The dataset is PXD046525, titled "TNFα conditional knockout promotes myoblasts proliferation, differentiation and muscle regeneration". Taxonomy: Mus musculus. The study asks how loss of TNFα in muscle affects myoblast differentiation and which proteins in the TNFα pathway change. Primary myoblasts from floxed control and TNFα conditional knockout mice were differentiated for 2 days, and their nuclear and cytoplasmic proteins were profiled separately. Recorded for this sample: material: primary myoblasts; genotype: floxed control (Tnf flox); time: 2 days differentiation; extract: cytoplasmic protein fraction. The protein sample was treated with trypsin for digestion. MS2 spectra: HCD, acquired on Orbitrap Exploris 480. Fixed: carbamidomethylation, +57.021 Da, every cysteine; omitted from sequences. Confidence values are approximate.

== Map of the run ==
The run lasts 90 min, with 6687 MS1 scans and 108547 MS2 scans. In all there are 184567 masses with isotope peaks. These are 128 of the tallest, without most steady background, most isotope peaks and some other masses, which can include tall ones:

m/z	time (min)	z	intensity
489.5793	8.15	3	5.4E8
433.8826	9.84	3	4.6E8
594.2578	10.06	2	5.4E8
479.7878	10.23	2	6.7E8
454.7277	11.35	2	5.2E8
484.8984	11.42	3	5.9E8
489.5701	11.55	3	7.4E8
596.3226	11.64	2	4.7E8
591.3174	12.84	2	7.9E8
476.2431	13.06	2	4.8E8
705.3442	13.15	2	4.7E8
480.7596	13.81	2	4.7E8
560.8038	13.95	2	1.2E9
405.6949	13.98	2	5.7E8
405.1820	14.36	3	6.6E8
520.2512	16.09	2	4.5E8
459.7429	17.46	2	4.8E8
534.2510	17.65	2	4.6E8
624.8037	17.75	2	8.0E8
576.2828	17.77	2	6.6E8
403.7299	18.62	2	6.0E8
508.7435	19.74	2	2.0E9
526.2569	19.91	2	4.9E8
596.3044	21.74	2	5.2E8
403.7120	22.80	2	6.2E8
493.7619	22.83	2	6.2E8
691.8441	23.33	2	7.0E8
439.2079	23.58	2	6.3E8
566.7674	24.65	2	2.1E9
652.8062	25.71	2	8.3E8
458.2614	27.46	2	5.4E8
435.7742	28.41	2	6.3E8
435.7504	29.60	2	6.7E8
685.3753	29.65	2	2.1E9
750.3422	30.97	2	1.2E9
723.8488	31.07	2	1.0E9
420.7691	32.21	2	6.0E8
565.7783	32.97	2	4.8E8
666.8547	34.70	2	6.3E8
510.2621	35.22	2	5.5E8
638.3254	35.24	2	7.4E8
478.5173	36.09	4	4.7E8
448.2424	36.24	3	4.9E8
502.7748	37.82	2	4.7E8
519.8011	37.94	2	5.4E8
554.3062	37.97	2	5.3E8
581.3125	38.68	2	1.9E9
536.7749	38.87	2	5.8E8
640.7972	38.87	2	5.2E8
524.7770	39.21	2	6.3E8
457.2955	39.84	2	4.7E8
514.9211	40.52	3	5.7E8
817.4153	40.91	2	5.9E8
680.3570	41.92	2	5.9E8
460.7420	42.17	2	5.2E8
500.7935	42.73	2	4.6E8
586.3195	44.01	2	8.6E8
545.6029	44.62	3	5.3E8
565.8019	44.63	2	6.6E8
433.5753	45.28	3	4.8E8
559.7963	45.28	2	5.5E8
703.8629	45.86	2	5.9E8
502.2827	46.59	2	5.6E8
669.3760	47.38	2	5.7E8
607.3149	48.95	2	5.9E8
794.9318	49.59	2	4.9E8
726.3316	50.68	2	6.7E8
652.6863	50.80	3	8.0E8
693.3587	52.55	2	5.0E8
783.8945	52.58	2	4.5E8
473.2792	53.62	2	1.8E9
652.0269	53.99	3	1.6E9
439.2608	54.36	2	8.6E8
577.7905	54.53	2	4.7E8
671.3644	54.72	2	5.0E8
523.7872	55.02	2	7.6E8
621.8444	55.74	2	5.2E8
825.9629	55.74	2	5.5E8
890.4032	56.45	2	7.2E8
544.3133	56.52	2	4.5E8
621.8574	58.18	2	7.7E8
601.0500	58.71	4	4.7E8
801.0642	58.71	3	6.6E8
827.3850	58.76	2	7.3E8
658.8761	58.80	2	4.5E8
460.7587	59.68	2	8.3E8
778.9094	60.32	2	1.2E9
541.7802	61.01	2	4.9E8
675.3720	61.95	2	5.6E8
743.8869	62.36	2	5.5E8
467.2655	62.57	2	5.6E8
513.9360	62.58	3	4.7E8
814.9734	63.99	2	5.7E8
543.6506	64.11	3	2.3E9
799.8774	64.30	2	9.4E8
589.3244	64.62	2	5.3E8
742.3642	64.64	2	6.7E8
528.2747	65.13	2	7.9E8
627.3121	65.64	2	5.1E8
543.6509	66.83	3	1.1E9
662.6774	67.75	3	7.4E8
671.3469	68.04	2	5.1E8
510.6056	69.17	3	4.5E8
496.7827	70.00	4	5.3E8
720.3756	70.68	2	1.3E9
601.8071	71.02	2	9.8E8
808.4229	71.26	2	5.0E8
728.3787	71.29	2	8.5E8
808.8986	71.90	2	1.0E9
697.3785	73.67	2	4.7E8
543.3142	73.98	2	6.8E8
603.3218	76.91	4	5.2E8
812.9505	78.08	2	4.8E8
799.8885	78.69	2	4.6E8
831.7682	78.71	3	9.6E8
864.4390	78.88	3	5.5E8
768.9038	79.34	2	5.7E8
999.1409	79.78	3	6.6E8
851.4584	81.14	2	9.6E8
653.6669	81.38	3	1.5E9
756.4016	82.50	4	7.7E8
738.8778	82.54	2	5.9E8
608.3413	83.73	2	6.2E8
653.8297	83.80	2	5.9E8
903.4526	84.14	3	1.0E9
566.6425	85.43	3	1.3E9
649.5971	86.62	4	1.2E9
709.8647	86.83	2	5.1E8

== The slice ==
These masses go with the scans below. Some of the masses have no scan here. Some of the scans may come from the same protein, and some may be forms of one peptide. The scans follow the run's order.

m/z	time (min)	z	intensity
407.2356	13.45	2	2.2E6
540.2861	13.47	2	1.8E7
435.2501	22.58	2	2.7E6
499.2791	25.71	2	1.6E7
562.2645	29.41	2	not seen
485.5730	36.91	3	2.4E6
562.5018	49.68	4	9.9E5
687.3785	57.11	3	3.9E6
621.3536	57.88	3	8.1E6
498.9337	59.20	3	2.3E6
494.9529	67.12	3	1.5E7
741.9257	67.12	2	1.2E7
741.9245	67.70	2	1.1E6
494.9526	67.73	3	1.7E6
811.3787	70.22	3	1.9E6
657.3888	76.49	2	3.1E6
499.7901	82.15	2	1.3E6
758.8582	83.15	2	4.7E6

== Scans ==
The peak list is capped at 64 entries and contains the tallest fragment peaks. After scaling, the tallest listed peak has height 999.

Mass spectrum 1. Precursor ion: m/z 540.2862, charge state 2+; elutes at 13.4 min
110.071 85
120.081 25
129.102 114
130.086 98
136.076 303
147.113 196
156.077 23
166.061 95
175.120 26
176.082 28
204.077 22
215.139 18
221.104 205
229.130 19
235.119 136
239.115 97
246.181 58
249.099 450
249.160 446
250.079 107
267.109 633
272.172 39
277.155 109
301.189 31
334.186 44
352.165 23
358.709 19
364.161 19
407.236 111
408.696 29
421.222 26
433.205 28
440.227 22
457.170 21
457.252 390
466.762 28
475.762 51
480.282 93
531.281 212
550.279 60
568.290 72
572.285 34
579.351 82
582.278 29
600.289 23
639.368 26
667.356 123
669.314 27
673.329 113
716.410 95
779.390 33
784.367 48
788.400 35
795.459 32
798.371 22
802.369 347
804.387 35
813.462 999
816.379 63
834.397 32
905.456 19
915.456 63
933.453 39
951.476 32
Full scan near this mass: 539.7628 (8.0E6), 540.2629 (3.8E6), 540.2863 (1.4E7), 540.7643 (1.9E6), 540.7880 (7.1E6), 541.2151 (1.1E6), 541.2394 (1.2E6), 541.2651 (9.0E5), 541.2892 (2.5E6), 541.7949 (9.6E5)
Peak labels:
y7	813.462
b2	267.109
b2-H2O	249.099
parent-H2O(2+)	531.281
y1	147.113
internal HP	235.119
internal PHVSFV	667.356
y1-H2O	129.102
y7(2+)	407.236
y1-NH3	130.086
a2	239.115
y6	716.410
y4	480.282
immonium H	110.071
y5	579.351
internal PHVSF	568.290
b7-H2O	816.379
b8-H2O	915.456
y2	246.181
y8(2+)	475.762
internal PHV	334.186
b8	933.453
y7-H2O	795.459
b7	834.397
b7-H2O(2+)	408.696
b5-H2O	582.278
y8-H2O(2+)	466.762
b6-H2O	669.314
internal PHVS	421.222
immonium F	120.081
b5	600.289
b3	364.161
y6(2+)	358.709
Putative peptide: EHPHVSFVK
Match probability: 0.99
From: Glutaredoxin-3 (Glrx3, Q9CQM9)

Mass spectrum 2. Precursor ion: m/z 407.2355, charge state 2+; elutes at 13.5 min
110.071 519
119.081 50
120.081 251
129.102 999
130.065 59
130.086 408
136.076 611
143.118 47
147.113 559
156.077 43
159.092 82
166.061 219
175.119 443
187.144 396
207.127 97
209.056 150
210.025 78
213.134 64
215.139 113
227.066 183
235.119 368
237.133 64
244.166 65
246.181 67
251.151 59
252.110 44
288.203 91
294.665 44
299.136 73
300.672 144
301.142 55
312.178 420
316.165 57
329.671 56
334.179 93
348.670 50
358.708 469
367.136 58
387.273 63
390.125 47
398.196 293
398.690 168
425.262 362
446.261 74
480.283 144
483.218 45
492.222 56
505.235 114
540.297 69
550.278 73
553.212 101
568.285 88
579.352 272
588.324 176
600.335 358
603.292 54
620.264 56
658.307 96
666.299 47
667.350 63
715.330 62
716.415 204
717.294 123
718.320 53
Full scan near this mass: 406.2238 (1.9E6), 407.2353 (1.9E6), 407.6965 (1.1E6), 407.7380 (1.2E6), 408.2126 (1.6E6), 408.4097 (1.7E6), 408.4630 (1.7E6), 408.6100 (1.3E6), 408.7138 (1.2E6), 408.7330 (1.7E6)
Against scan 1, the neutral mass is about 266.10 Da lighter. The two peak together, so the shorter may have broken off the longer in the ion source. Recurring here: scan 1's y1, y2, y4, y5, y6 and y6(2+). Moved by the same mass: scan 1's b7 to 568.285 (b5 here), b8 to 667.350 (b6 here).
Peak labels:
y1-H2O	129.102
y1	147.113
immonium H	110.071
y6(2+)	358.708
y1-NH3	130.086
b2	235.119
y5	579.352
immonium F	120.081
y6	716.415
y4	480.283
a2	207.127
b6(2+)	334.179
b5	568.285
b5-H2O	550.278
a5	540.297
y2	246.181
b6	667.350
Putative peptide: PHVSFVK
Match probability: 0.95
From: Glutaredoxin-3 (Glrx3, Q9CQM9)

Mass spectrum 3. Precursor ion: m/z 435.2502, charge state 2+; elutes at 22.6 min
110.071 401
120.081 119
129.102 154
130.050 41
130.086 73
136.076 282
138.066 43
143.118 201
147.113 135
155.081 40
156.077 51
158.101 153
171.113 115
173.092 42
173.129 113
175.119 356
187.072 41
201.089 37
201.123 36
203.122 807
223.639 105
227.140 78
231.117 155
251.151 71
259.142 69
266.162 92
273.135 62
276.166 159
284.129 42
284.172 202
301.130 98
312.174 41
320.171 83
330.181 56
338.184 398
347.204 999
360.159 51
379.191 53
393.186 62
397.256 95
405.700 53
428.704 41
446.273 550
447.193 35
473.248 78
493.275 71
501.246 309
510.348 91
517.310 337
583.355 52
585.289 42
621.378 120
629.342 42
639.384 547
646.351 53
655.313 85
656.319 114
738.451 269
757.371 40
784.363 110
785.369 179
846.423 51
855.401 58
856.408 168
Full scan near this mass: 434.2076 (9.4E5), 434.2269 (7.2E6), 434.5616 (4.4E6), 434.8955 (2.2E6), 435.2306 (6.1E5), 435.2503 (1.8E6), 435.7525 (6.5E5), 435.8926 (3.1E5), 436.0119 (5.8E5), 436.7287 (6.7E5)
Peak labels:
a2	203.122
y5	639.384
immonium H	110.071
y6	738.451
y2	284.172
b2	231.117
y1-H2O	129.102
y1	147.113
y5-H2O	621.378
y3	397.256
y2-H2O	266.162
b4	473.248
y1-NH3	130.086
internal EILH	493.275
b3	360.159
Putative peptide: MVEILHK
Match probability: 0.99
From: Glutaredoxin-3 (Glrx3, Q9CQM9)

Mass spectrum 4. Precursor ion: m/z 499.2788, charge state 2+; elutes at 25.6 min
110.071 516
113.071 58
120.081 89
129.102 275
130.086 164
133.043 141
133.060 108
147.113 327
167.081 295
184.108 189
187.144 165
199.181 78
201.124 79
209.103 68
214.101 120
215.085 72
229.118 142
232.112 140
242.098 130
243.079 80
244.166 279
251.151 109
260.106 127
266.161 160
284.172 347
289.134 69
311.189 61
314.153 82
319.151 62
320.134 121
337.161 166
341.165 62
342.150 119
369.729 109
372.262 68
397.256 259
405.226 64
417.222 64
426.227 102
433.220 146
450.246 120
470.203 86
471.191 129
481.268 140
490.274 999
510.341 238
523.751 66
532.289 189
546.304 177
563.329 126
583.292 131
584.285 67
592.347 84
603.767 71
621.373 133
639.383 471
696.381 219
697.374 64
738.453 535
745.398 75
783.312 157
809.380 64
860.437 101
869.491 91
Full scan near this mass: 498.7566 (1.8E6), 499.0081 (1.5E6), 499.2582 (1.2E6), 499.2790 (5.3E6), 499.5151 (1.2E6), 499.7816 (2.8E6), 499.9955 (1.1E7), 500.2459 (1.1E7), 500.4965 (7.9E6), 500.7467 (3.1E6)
Compared with scan 3, this peptide measures about 128.06 Da heavier. Recurring here: that scan's y1, y2, y3, y5 and y6.
Peak labels:
parent-H2O(2+)	490.274
y6	738.453
immonium H	110.071
y5	639.383
y2	284.172
y1	147.113
y1-H2O	129.102
y3	397.256
y4	510.341
b6-H2O	696.381
y1-NH3	130.086
y2-H2O	266.161
internal VE	229.118
a2	232.112
y5-H2O	621.373
b5-H2O	583.292
b2-H2O	242.098
b4-NH3	471.191
b2	260.106
b3-NH3	342.150
internal LH	251.151
y6(2+)	369.729
b7(2+)	426.227
y7	869.491
b4-H2O	470.203
b2-NH3	243.079
internal VE-CO	201.124
b7-H2O(2+)	417.222
b3-H2O	341.165
y5-H2O(2+)	311.189
Putative peptide: QMVEILHK
Match probability: 0.99
From: Glutaredoxin-3 (Glrx3, Q9CQM9)
Likely also present: QAHILLDCGEDNVCKPK/4 at m/z 500.00, with y2 244.166, b3 337.161, y3 372.262, b4 450.246, y4 532.289, b5 563.329

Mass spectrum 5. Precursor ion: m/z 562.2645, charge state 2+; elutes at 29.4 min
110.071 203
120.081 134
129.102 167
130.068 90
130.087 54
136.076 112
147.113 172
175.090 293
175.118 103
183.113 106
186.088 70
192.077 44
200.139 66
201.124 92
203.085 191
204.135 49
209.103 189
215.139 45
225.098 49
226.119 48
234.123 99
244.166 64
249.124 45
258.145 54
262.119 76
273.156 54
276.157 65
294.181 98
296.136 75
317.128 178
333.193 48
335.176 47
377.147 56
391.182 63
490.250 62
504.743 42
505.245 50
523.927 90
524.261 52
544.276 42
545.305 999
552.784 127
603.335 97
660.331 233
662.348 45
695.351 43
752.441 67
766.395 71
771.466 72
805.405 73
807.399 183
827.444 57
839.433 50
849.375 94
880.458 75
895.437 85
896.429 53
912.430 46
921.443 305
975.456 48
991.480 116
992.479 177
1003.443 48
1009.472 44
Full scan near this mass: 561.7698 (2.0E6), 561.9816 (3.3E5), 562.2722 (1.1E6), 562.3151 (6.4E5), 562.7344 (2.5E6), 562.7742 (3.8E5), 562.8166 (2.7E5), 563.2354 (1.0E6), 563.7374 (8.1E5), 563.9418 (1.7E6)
Peak labels:
y5	545.305
y8	921.443
a2	175.090
y6	660.331
b2	203.085
y7	807.399
b3	317.128
y9	992.479
immonium F	120.081
y1	175.118
internal NF-CO	234.123
internal NF	262.119
internal AN	186.088
internal NFD	377.147
y5(2+)	273.156
y9-NH3	975.456
Putative peptide: MANFDPSVSR
Match probability: 0.99
From: Plexin domain-containing protein 2 (Plxdc2, Q9DC11)

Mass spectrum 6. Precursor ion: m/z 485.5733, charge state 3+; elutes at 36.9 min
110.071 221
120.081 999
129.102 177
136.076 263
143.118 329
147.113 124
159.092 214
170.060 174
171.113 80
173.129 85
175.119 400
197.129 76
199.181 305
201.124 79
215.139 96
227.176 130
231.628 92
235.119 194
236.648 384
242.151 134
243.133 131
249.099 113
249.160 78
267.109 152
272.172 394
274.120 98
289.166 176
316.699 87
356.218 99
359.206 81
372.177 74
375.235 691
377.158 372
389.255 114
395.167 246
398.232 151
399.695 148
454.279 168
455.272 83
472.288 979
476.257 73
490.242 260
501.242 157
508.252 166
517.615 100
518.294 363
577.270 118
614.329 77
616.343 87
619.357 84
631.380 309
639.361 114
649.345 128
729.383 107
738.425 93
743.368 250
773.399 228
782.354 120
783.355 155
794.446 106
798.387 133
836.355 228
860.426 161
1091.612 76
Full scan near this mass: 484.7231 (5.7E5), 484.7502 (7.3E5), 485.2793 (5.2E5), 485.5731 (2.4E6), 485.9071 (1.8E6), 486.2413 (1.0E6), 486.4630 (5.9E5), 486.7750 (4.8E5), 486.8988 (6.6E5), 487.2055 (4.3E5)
Peak labels:
immonium F	120.081
y4	472.288
y3	375.235
y1	175.119
y4(2+)	236.648
b3-H2O	377.158
b4-H2O	490.242
b3	395.167
y7	773.399
b8	836.355
immonium H	110.071
y4-H2O	454.279
b4	508.252
y8	860.426
b2	267.109
internal QI	242.151
b5-H2O	577.270
b2-H2O	249.099
internal IS-CO	173.129
y5	619.357
internal IS	201.124
Putative peptide: EHQISSGD(-h2o)FPSLR
Match probability: 0.80
Other contenders: EHQISS(-h2o)GDFPSLR - 0.05
From: EH domain-containing protein 1 (Ehd1, Q9WVK4)

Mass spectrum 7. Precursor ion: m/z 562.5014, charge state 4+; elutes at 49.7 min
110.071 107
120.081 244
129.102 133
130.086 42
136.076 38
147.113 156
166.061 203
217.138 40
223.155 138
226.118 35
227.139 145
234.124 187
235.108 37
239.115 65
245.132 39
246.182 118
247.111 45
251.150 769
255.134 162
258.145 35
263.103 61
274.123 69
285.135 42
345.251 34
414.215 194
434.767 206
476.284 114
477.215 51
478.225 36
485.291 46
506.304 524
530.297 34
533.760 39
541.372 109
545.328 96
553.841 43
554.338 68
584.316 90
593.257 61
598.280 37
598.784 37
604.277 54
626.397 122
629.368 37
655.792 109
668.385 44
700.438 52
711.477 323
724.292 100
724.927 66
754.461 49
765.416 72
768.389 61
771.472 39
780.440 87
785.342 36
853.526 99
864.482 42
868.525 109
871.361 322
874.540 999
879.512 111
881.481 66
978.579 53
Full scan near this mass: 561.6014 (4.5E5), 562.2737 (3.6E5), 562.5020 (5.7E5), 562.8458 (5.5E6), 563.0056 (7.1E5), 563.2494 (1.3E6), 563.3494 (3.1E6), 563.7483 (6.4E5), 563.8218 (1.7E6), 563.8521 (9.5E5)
Peak labels:
immonium F	120.081
b11(2+)	655.792
immonium H	110.071
y5	604.277
b8(2+)	477.215
y2	247.111
b2	285.135
b9(2+)	533.760
y4(2+)	245.132
b10(2+) iso1	598.784
b10(2+)	598.280
b6	785.342
Putative peptide: FHEFHSPALEDADFDNKPM
Match probability: 0.90
From: EH domain-containing protein 1 (Ehd1, Q9WVK4) (or a close relative)

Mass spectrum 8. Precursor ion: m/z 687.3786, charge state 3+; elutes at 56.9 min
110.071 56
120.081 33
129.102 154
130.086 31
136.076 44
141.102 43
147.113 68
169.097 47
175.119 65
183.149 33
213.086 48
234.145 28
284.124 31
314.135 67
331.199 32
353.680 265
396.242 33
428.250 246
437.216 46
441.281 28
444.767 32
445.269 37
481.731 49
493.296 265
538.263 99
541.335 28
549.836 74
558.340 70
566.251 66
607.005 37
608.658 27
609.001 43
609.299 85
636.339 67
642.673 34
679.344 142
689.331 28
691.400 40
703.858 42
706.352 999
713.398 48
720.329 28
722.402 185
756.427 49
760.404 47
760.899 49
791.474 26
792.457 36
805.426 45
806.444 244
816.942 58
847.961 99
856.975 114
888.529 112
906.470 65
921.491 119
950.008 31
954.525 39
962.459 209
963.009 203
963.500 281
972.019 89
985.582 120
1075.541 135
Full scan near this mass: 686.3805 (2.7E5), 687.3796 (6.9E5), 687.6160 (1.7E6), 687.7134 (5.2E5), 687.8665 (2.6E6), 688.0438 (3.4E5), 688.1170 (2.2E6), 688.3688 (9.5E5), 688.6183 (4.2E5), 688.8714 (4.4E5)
Peak labels:
y9(2+)	493.296
y4	428.250
b9	962.459
y1-H2O	129.102
b6	679.344
b10	1075.541
y9	985.582
y8	888.529
y10(2+)	549.836
internal PPHLI	558.340
y1	147.113
b5	566.251
b15(2+)	816.942
immonium H	110.071
b9(2+)	481.731
b14(2+) iso1	760.899
b14(2+)	760.404
b4	437.216
b13(2+)	703.858
y13(2+)	691.400
y7(2+)	396.242
y8(2+)	444.767
y3	331.199
y1-NH3	130.086
internal PAD	284.124
y2	234.145
y5	541.335
y7	791.474
Putative peptide: LEGHELPADLPPHLIPPSK
Match probability: 0.99
From: EH domain-containing protein 1 (Ehd1, Q9WVK4)
Likely also present: KVNVTVDYIRPASPATETVPAFSER/4 at m/z 687.62, with y1 175.119, b4 441.281, y4 538.263, y5 609.299, y6 706.352, b7 756.427, y7 805.426, y8 906.470

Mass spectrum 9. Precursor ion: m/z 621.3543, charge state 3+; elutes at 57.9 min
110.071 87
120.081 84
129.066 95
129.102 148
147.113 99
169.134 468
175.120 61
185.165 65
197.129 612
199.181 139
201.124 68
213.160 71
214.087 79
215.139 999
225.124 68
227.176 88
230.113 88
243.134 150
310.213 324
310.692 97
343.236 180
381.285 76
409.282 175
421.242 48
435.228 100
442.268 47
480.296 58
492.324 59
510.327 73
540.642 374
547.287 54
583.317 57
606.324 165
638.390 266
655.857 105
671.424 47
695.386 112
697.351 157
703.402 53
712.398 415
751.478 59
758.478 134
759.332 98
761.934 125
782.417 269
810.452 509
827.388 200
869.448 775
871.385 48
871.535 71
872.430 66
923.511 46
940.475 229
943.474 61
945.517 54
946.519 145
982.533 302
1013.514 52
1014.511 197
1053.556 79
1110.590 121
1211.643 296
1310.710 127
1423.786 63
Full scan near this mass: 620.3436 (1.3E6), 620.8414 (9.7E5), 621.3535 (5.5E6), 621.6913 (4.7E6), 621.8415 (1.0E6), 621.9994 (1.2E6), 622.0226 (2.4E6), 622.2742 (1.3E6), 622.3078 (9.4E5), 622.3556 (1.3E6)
Peak labels:
a2	215.139
y8	869.448
internal PV	197.129
y15(2+)	810.452
internal PV-CO	169.134
y13(2+)	712.398
y15(3+)	540.642
internal IPV	310.213
y9	982.533
y11	1211.643
y7	782.417
internal PVLVTQ	638.390
y3	343.236
internal PVLV	409.282
y11(2+)	606.324
b2	243.134
y1-H2O	129.102
y12	1310.710
y14(2+)	761.934
y10	1110.590
y6	695.386
y12(2+)	655.857
y8(2+)	435.228
y1	147.113
internal TQ	230.113
immonium H	110.071
internal PVLVT	510.327
internal VL	213.160
internal VT	201.124
b2-H2O	225.124
internal VL-CO	185.165
y13	1423.786
y4	480.296
y10-NH3(2+)	547.287
b4-H2O	421.242
internal LVTQ	442.268
Putative peptide: EIPVLVTQISSTNHPVK
Match probability: 0.99
From: Plexin domain-containing protein 2 (Plxdc2, Q9DC11)
Likely also present: DLKPENILLDEEGHIK/3 at m/z 621.67, with y5 583.317, b6 697.351, y7 827.388, y8 940.475, y9 1053.556

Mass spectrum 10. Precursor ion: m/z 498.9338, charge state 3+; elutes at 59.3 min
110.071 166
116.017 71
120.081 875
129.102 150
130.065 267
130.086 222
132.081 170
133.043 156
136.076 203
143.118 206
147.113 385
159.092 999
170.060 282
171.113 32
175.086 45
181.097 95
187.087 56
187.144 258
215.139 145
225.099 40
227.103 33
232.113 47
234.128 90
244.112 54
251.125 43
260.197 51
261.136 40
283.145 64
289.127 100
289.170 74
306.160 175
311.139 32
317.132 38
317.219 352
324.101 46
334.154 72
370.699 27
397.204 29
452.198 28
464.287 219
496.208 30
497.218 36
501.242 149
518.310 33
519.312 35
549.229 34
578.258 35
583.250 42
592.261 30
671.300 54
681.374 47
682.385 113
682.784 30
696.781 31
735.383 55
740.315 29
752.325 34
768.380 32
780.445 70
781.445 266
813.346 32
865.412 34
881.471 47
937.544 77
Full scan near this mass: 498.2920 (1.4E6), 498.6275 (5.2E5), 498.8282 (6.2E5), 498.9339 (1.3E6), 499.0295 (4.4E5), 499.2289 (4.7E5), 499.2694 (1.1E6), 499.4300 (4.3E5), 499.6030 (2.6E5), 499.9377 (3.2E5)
Peak labels: no ion series assigned
Putative peptide: no reliable match

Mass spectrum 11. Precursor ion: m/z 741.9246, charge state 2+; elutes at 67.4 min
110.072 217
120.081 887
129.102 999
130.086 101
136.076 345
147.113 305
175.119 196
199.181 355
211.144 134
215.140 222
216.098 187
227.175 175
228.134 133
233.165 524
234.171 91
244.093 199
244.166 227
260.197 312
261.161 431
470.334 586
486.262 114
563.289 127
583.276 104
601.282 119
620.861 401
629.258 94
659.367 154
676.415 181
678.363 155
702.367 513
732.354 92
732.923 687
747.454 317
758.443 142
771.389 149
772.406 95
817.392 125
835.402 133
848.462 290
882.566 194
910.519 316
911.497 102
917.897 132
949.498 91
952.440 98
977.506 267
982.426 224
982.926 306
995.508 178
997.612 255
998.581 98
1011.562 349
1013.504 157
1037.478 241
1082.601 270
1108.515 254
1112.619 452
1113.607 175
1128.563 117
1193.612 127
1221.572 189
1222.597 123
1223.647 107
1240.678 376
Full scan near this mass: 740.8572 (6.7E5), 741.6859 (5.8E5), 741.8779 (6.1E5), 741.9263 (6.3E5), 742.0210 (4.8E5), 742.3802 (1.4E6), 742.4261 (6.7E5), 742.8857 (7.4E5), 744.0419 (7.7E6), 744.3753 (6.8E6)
Peak labels:
y1-H2O	129.102
parent-H2O(2+)	732.923
y4	470.334
y10	1112.619
y11(2+)	620.861
y2	260.197
y1	147.113
a2	215.140
y8	882.566
b9-H2O	995.508
b5	601.282
b11	1223.647
b5-H2O	583.276
y1-NH3	130.086
Putative peptide: ELKDN(deam)GELLPILK
Match probability: 0.99
From: Glutaredoxin-3 (Glrx3, Q9CQM9)

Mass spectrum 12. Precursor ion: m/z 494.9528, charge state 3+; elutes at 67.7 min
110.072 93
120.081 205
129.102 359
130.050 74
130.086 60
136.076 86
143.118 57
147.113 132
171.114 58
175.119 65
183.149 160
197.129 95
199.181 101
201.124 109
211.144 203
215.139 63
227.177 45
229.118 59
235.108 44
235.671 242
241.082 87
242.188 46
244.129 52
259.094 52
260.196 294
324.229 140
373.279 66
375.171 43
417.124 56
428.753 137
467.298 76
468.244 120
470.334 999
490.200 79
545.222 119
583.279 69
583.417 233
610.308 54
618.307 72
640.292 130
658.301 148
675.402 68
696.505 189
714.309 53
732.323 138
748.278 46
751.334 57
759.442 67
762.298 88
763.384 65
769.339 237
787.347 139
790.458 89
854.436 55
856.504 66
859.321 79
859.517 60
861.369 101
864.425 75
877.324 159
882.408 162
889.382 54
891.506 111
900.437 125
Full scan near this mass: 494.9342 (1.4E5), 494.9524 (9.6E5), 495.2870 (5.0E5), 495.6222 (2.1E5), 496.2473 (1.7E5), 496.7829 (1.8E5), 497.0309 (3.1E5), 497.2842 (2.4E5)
The same neutral mass as scan 11, at another charge and at about the same time. Recurring here: scan 11's y1, y2 and y4.
Peak labels:
y4	470.334
y1-H2O	129.102
y2	260.196
y4(2+)	235.671
b7-H2O	769.339
y5	583.417
internal LP	211.144
y6	696.505
b8-H2O	882.408
internal LP-CO	183.149
b6	658.301
internal LLP	324.229
b7	787.347
y1	147.113
b6-H2O	640.292
b8	900.437
b4-H2O	468.244
internal LL-CO	199.181
b5-H2O	583.279
y3	373.279
a2	215.139
y1-NH3	130.086
internal DN(deam)GE	417.124
internal KD	244.129
y2-H2O	242.188
internal LL	227.177
Putative peptide: ELKDN(deam)GELLPILK
Match probability: 0.95
From: Glutaredoxin-3 (Glrx3, Q9CQM9)

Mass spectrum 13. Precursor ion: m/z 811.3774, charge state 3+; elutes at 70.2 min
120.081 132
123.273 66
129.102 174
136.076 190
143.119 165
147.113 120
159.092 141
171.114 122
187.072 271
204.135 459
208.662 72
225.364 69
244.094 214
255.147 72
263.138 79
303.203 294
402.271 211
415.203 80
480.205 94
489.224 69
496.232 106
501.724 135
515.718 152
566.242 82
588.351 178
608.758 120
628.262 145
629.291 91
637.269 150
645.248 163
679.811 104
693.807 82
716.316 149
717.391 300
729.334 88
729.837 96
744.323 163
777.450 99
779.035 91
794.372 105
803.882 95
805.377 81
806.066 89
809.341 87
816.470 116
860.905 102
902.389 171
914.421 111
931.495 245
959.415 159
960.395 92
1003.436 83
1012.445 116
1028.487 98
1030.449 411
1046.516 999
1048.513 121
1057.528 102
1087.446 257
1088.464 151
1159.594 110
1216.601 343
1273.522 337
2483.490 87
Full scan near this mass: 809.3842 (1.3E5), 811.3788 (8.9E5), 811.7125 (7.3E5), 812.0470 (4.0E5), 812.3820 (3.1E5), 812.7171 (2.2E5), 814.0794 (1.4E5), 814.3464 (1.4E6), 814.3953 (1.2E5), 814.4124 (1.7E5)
Peak labels:
y9	1046.516
y2	204.135
b11	1030.449
y11	1216.601
b14	1273.522
y6	717.391
y3	303.203
internal GE	187.072
b12	1087.446
y8	931.495
internal GEG	244.094
y4	402.271
immonium Y	136.076
y5	588.351
y1-H2O	129.102
b9	902.389
internal GI-CO	143.119
b10	959.415
b11(2+)	515.718
b14(2+)	637.269
b7	716.316
b14-H2O(2+)	628.262
immonium W	159.092
immonium F	120.081
internal GI	171.114
b13(2+)	608.758
y1	147.113
y7	816.470
b11-H2O	1012.445
y10	1159.594
b5	496.232
y9-H2O	1028.487
b10(2+)	480.205
b15(2+)	693.807
parent-H2O(3+)	805.377
Putative peptide: GPFGHGYGEGAGEGIDDVEWVVGK
Match probability: 0.99
From: EH domain-containing protein 1 (Ehd1, Q9WVK4)

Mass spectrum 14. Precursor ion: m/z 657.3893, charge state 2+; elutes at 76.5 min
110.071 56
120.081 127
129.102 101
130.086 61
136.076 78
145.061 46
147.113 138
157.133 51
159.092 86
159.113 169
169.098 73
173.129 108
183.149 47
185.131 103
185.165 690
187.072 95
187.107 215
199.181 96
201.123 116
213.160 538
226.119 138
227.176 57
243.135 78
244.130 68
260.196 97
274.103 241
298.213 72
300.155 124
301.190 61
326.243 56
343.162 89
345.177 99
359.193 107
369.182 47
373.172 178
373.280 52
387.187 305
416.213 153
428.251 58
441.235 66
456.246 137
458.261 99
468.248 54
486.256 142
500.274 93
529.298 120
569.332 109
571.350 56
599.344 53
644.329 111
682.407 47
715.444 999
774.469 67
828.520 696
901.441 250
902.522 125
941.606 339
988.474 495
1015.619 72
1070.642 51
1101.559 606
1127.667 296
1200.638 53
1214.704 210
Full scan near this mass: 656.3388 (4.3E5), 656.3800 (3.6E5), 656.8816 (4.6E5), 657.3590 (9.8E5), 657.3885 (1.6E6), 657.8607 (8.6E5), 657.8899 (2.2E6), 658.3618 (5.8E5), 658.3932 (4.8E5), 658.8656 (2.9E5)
Peak labels:
y7	715.444
y8	828.520
y9	941.606
internal SGEL	387.187
y11	1127.667
internal SGE	274.103
b2	187.107
y12	1214.704
b4	373.172
a2	159.113
b5	486.256
y1	147.113
b3-H2O	226.119
internal GEL	300.155
y1-H2O	129.102
a4	345.177
a5	458.261
y2	260.196
internal GGLD	343.162
b2-H2O	169.098
b3	244.130
y1-NH3	130.086
b5-H2O	468.248
b6	599.344
y3	373.280
y10	1070.642
Putative peptide: VSGELIGGLDIIK
Match probability: 0.99
From: Glutaredoxin-3 (Glrx3, Q9CQM9)

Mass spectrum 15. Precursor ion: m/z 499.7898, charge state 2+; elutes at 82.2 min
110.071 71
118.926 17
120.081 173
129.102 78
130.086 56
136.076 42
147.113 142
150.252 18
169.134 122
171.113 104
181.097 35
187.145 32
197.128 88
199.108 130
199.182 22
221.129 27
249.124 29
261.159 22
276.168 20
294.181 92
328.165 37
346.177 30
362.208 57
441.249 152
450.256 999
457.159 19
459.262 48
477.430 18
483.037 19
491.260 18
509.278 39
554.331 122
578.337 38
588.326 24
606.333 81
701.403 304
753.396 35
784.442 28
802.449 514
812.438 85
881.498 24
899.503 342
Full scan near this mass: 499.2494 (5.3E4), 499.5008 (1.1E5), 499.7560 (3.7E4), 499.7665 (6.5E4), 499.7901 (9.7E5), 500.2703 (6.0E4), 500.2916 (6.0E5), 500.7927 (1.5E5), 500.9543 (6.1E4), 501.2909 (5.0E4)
Peak labels:
y7(2+)	450.256
y6	802.449
y7	899.503
y5	701.403
immonium F	120.081
y3	441.249
y1	147.113
internal PT	199.108
a2	169.134
y4	554.331
internal PT-CO	171.113
y2	294.181
b2	197.128
internal PTFLF	606.333
y1-H2O	129.102
internal TFL	362.208
y1-NH3	130.086
internal PTFL	459.262
internal TFLF	509.278
internal PTF-H2O	328.165
internal PTFLFF	753.396
internal PT-H2O	181.097
internal PTF	346.177
internal TF	249.124
y6-H2O	784.442
internal TF-CO	221.129
y7-H2O	881.498
internal FL	261.159
y2-H2O	276.168
Putative peptide: VPTFLFFK
Match probability: 0.99
From: Glutaredoxin-3 (Glrx3, Q9CQM9)

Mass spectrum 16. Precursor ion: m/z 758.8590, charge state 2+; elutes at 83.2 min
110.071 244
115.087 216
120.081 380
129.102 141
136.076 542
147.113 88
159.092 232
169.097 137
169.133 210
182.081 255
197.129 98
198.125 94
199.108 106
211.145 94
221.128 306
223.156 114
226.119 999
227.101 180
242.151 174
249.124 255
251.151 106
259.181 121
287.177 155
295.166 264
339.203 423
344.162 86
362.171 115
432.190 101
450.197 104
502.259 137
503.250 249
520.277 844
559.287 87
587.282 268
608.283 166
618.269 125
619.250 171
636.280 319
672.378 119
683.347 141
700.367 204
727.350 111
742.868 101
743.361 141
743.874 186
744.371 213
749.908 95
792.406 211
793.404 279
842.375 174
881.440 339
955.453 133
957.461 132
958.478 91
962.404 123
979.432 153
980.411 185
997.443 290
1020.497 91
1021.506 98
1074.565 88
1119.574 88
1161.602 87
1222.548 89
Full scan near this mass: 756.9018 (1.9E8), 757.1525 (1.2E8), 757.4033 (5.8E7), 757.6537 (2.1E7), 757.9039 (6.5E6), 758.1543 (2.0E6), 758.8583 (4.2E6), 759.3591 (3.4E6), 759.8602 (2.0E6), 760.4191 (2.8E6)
Peak labels:
internal PQ	226.119
y4	520.277
immonium Y	136.076
internal PQL	339.203
immonium F	120.081
y7	881.440
b5	636.280
a2	221.128
b8	997.443
internal PTYPQ	587.282
y2	295.166
y1	182.081
b2	249.124
y4-NH3	503.250
immonium W	159.092
internal PTYPQL	700.367
b8-NH3	980.411
internal QL	242.151
b5-NH3	619.250
a5	608.283
b8-H2O	979.432
y5	683.347
b5-H2O	618.269
internal PTY	362.171
internal PT	199.108
b4	450.197
b4-H2O	432.190
internal PQ-CO	198.125
b10	1222.548
internal PTY-H2O	344.162
Putative peptide: TFSNWPTYPQLY
Match probability: 0.99
From: Glutaredoxin-3 (Glrx3, Q9CQM9)

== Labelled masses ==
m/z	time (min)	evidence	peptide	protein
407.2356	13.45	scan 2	PHVSFVK	Glrx3
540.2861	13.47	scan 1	EHPHVSFVK	Glrx3
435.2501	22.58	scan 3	MVEILHK	Glrx3
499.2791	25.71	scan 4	QMVEILHK	Glrx3
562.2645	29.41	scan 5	MANFDPSVSR	Plxdc2
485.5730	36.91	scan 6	EHQISSGD(-h2o)FPSLR (site uncertain)	Ehd1
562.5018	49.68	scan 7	FHEFHSPALEDADFDNKPM	Ehd1 (or a close relative)
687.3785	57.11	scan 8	LEGHELPADLPPHLIPPSK	Ehd1
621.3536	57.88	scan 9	EIPVLVTQISSTNHPVK	Plxdc2
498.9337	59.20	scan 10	unknown	-
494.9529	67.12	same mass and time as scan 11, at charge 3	ELKDN(deam)GELLPILK	Glrx3
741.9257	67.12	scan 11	ELKDN(deam)GELLPILK	Glrx3
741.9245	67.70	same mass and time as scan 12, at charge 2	ELKDN(deam)GELLPILK	Glrx3
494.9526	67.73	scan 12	ELKDN(deam)GELLPILK	Glrx3
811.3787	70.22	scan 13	GPFGHGYGEGAGEGIDDVEWVVGK	Ehd1
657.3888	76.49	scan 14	VSGELIGGLDIIK	Glrx3
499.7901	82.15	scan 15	VPTFLFFK	Glrx3
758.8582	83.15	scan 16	TFSNWPTYPQLY	Glrx3

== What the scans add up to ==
- Scans 1, 2, 3, 4, 11, 12, 14, 15 and 16: 8 peptides of Glutaredoxin-3 (Glrx3, Q9CQM9). These scans cover residues 61-69, 87-94, 166-173, 207-219, 297-308 and 322-334 of its 337 residues.
- Scans 5 and 9: 2 peptides of Plexin domain-containing protein 2 (Plxdc2, Q9DC11). These scans cover residues 203-212 and 261-277 of its 530 residues.
- Scans 6, 7, 8 and 13: 4 peptides of EH domain-containing protein 1 (Ehd1, Q9WVK4). These scans cover residues 42-60, 345-357, 420-443 and 512-530 of its 534 residues. 1 of the peptides could also come from a close relative.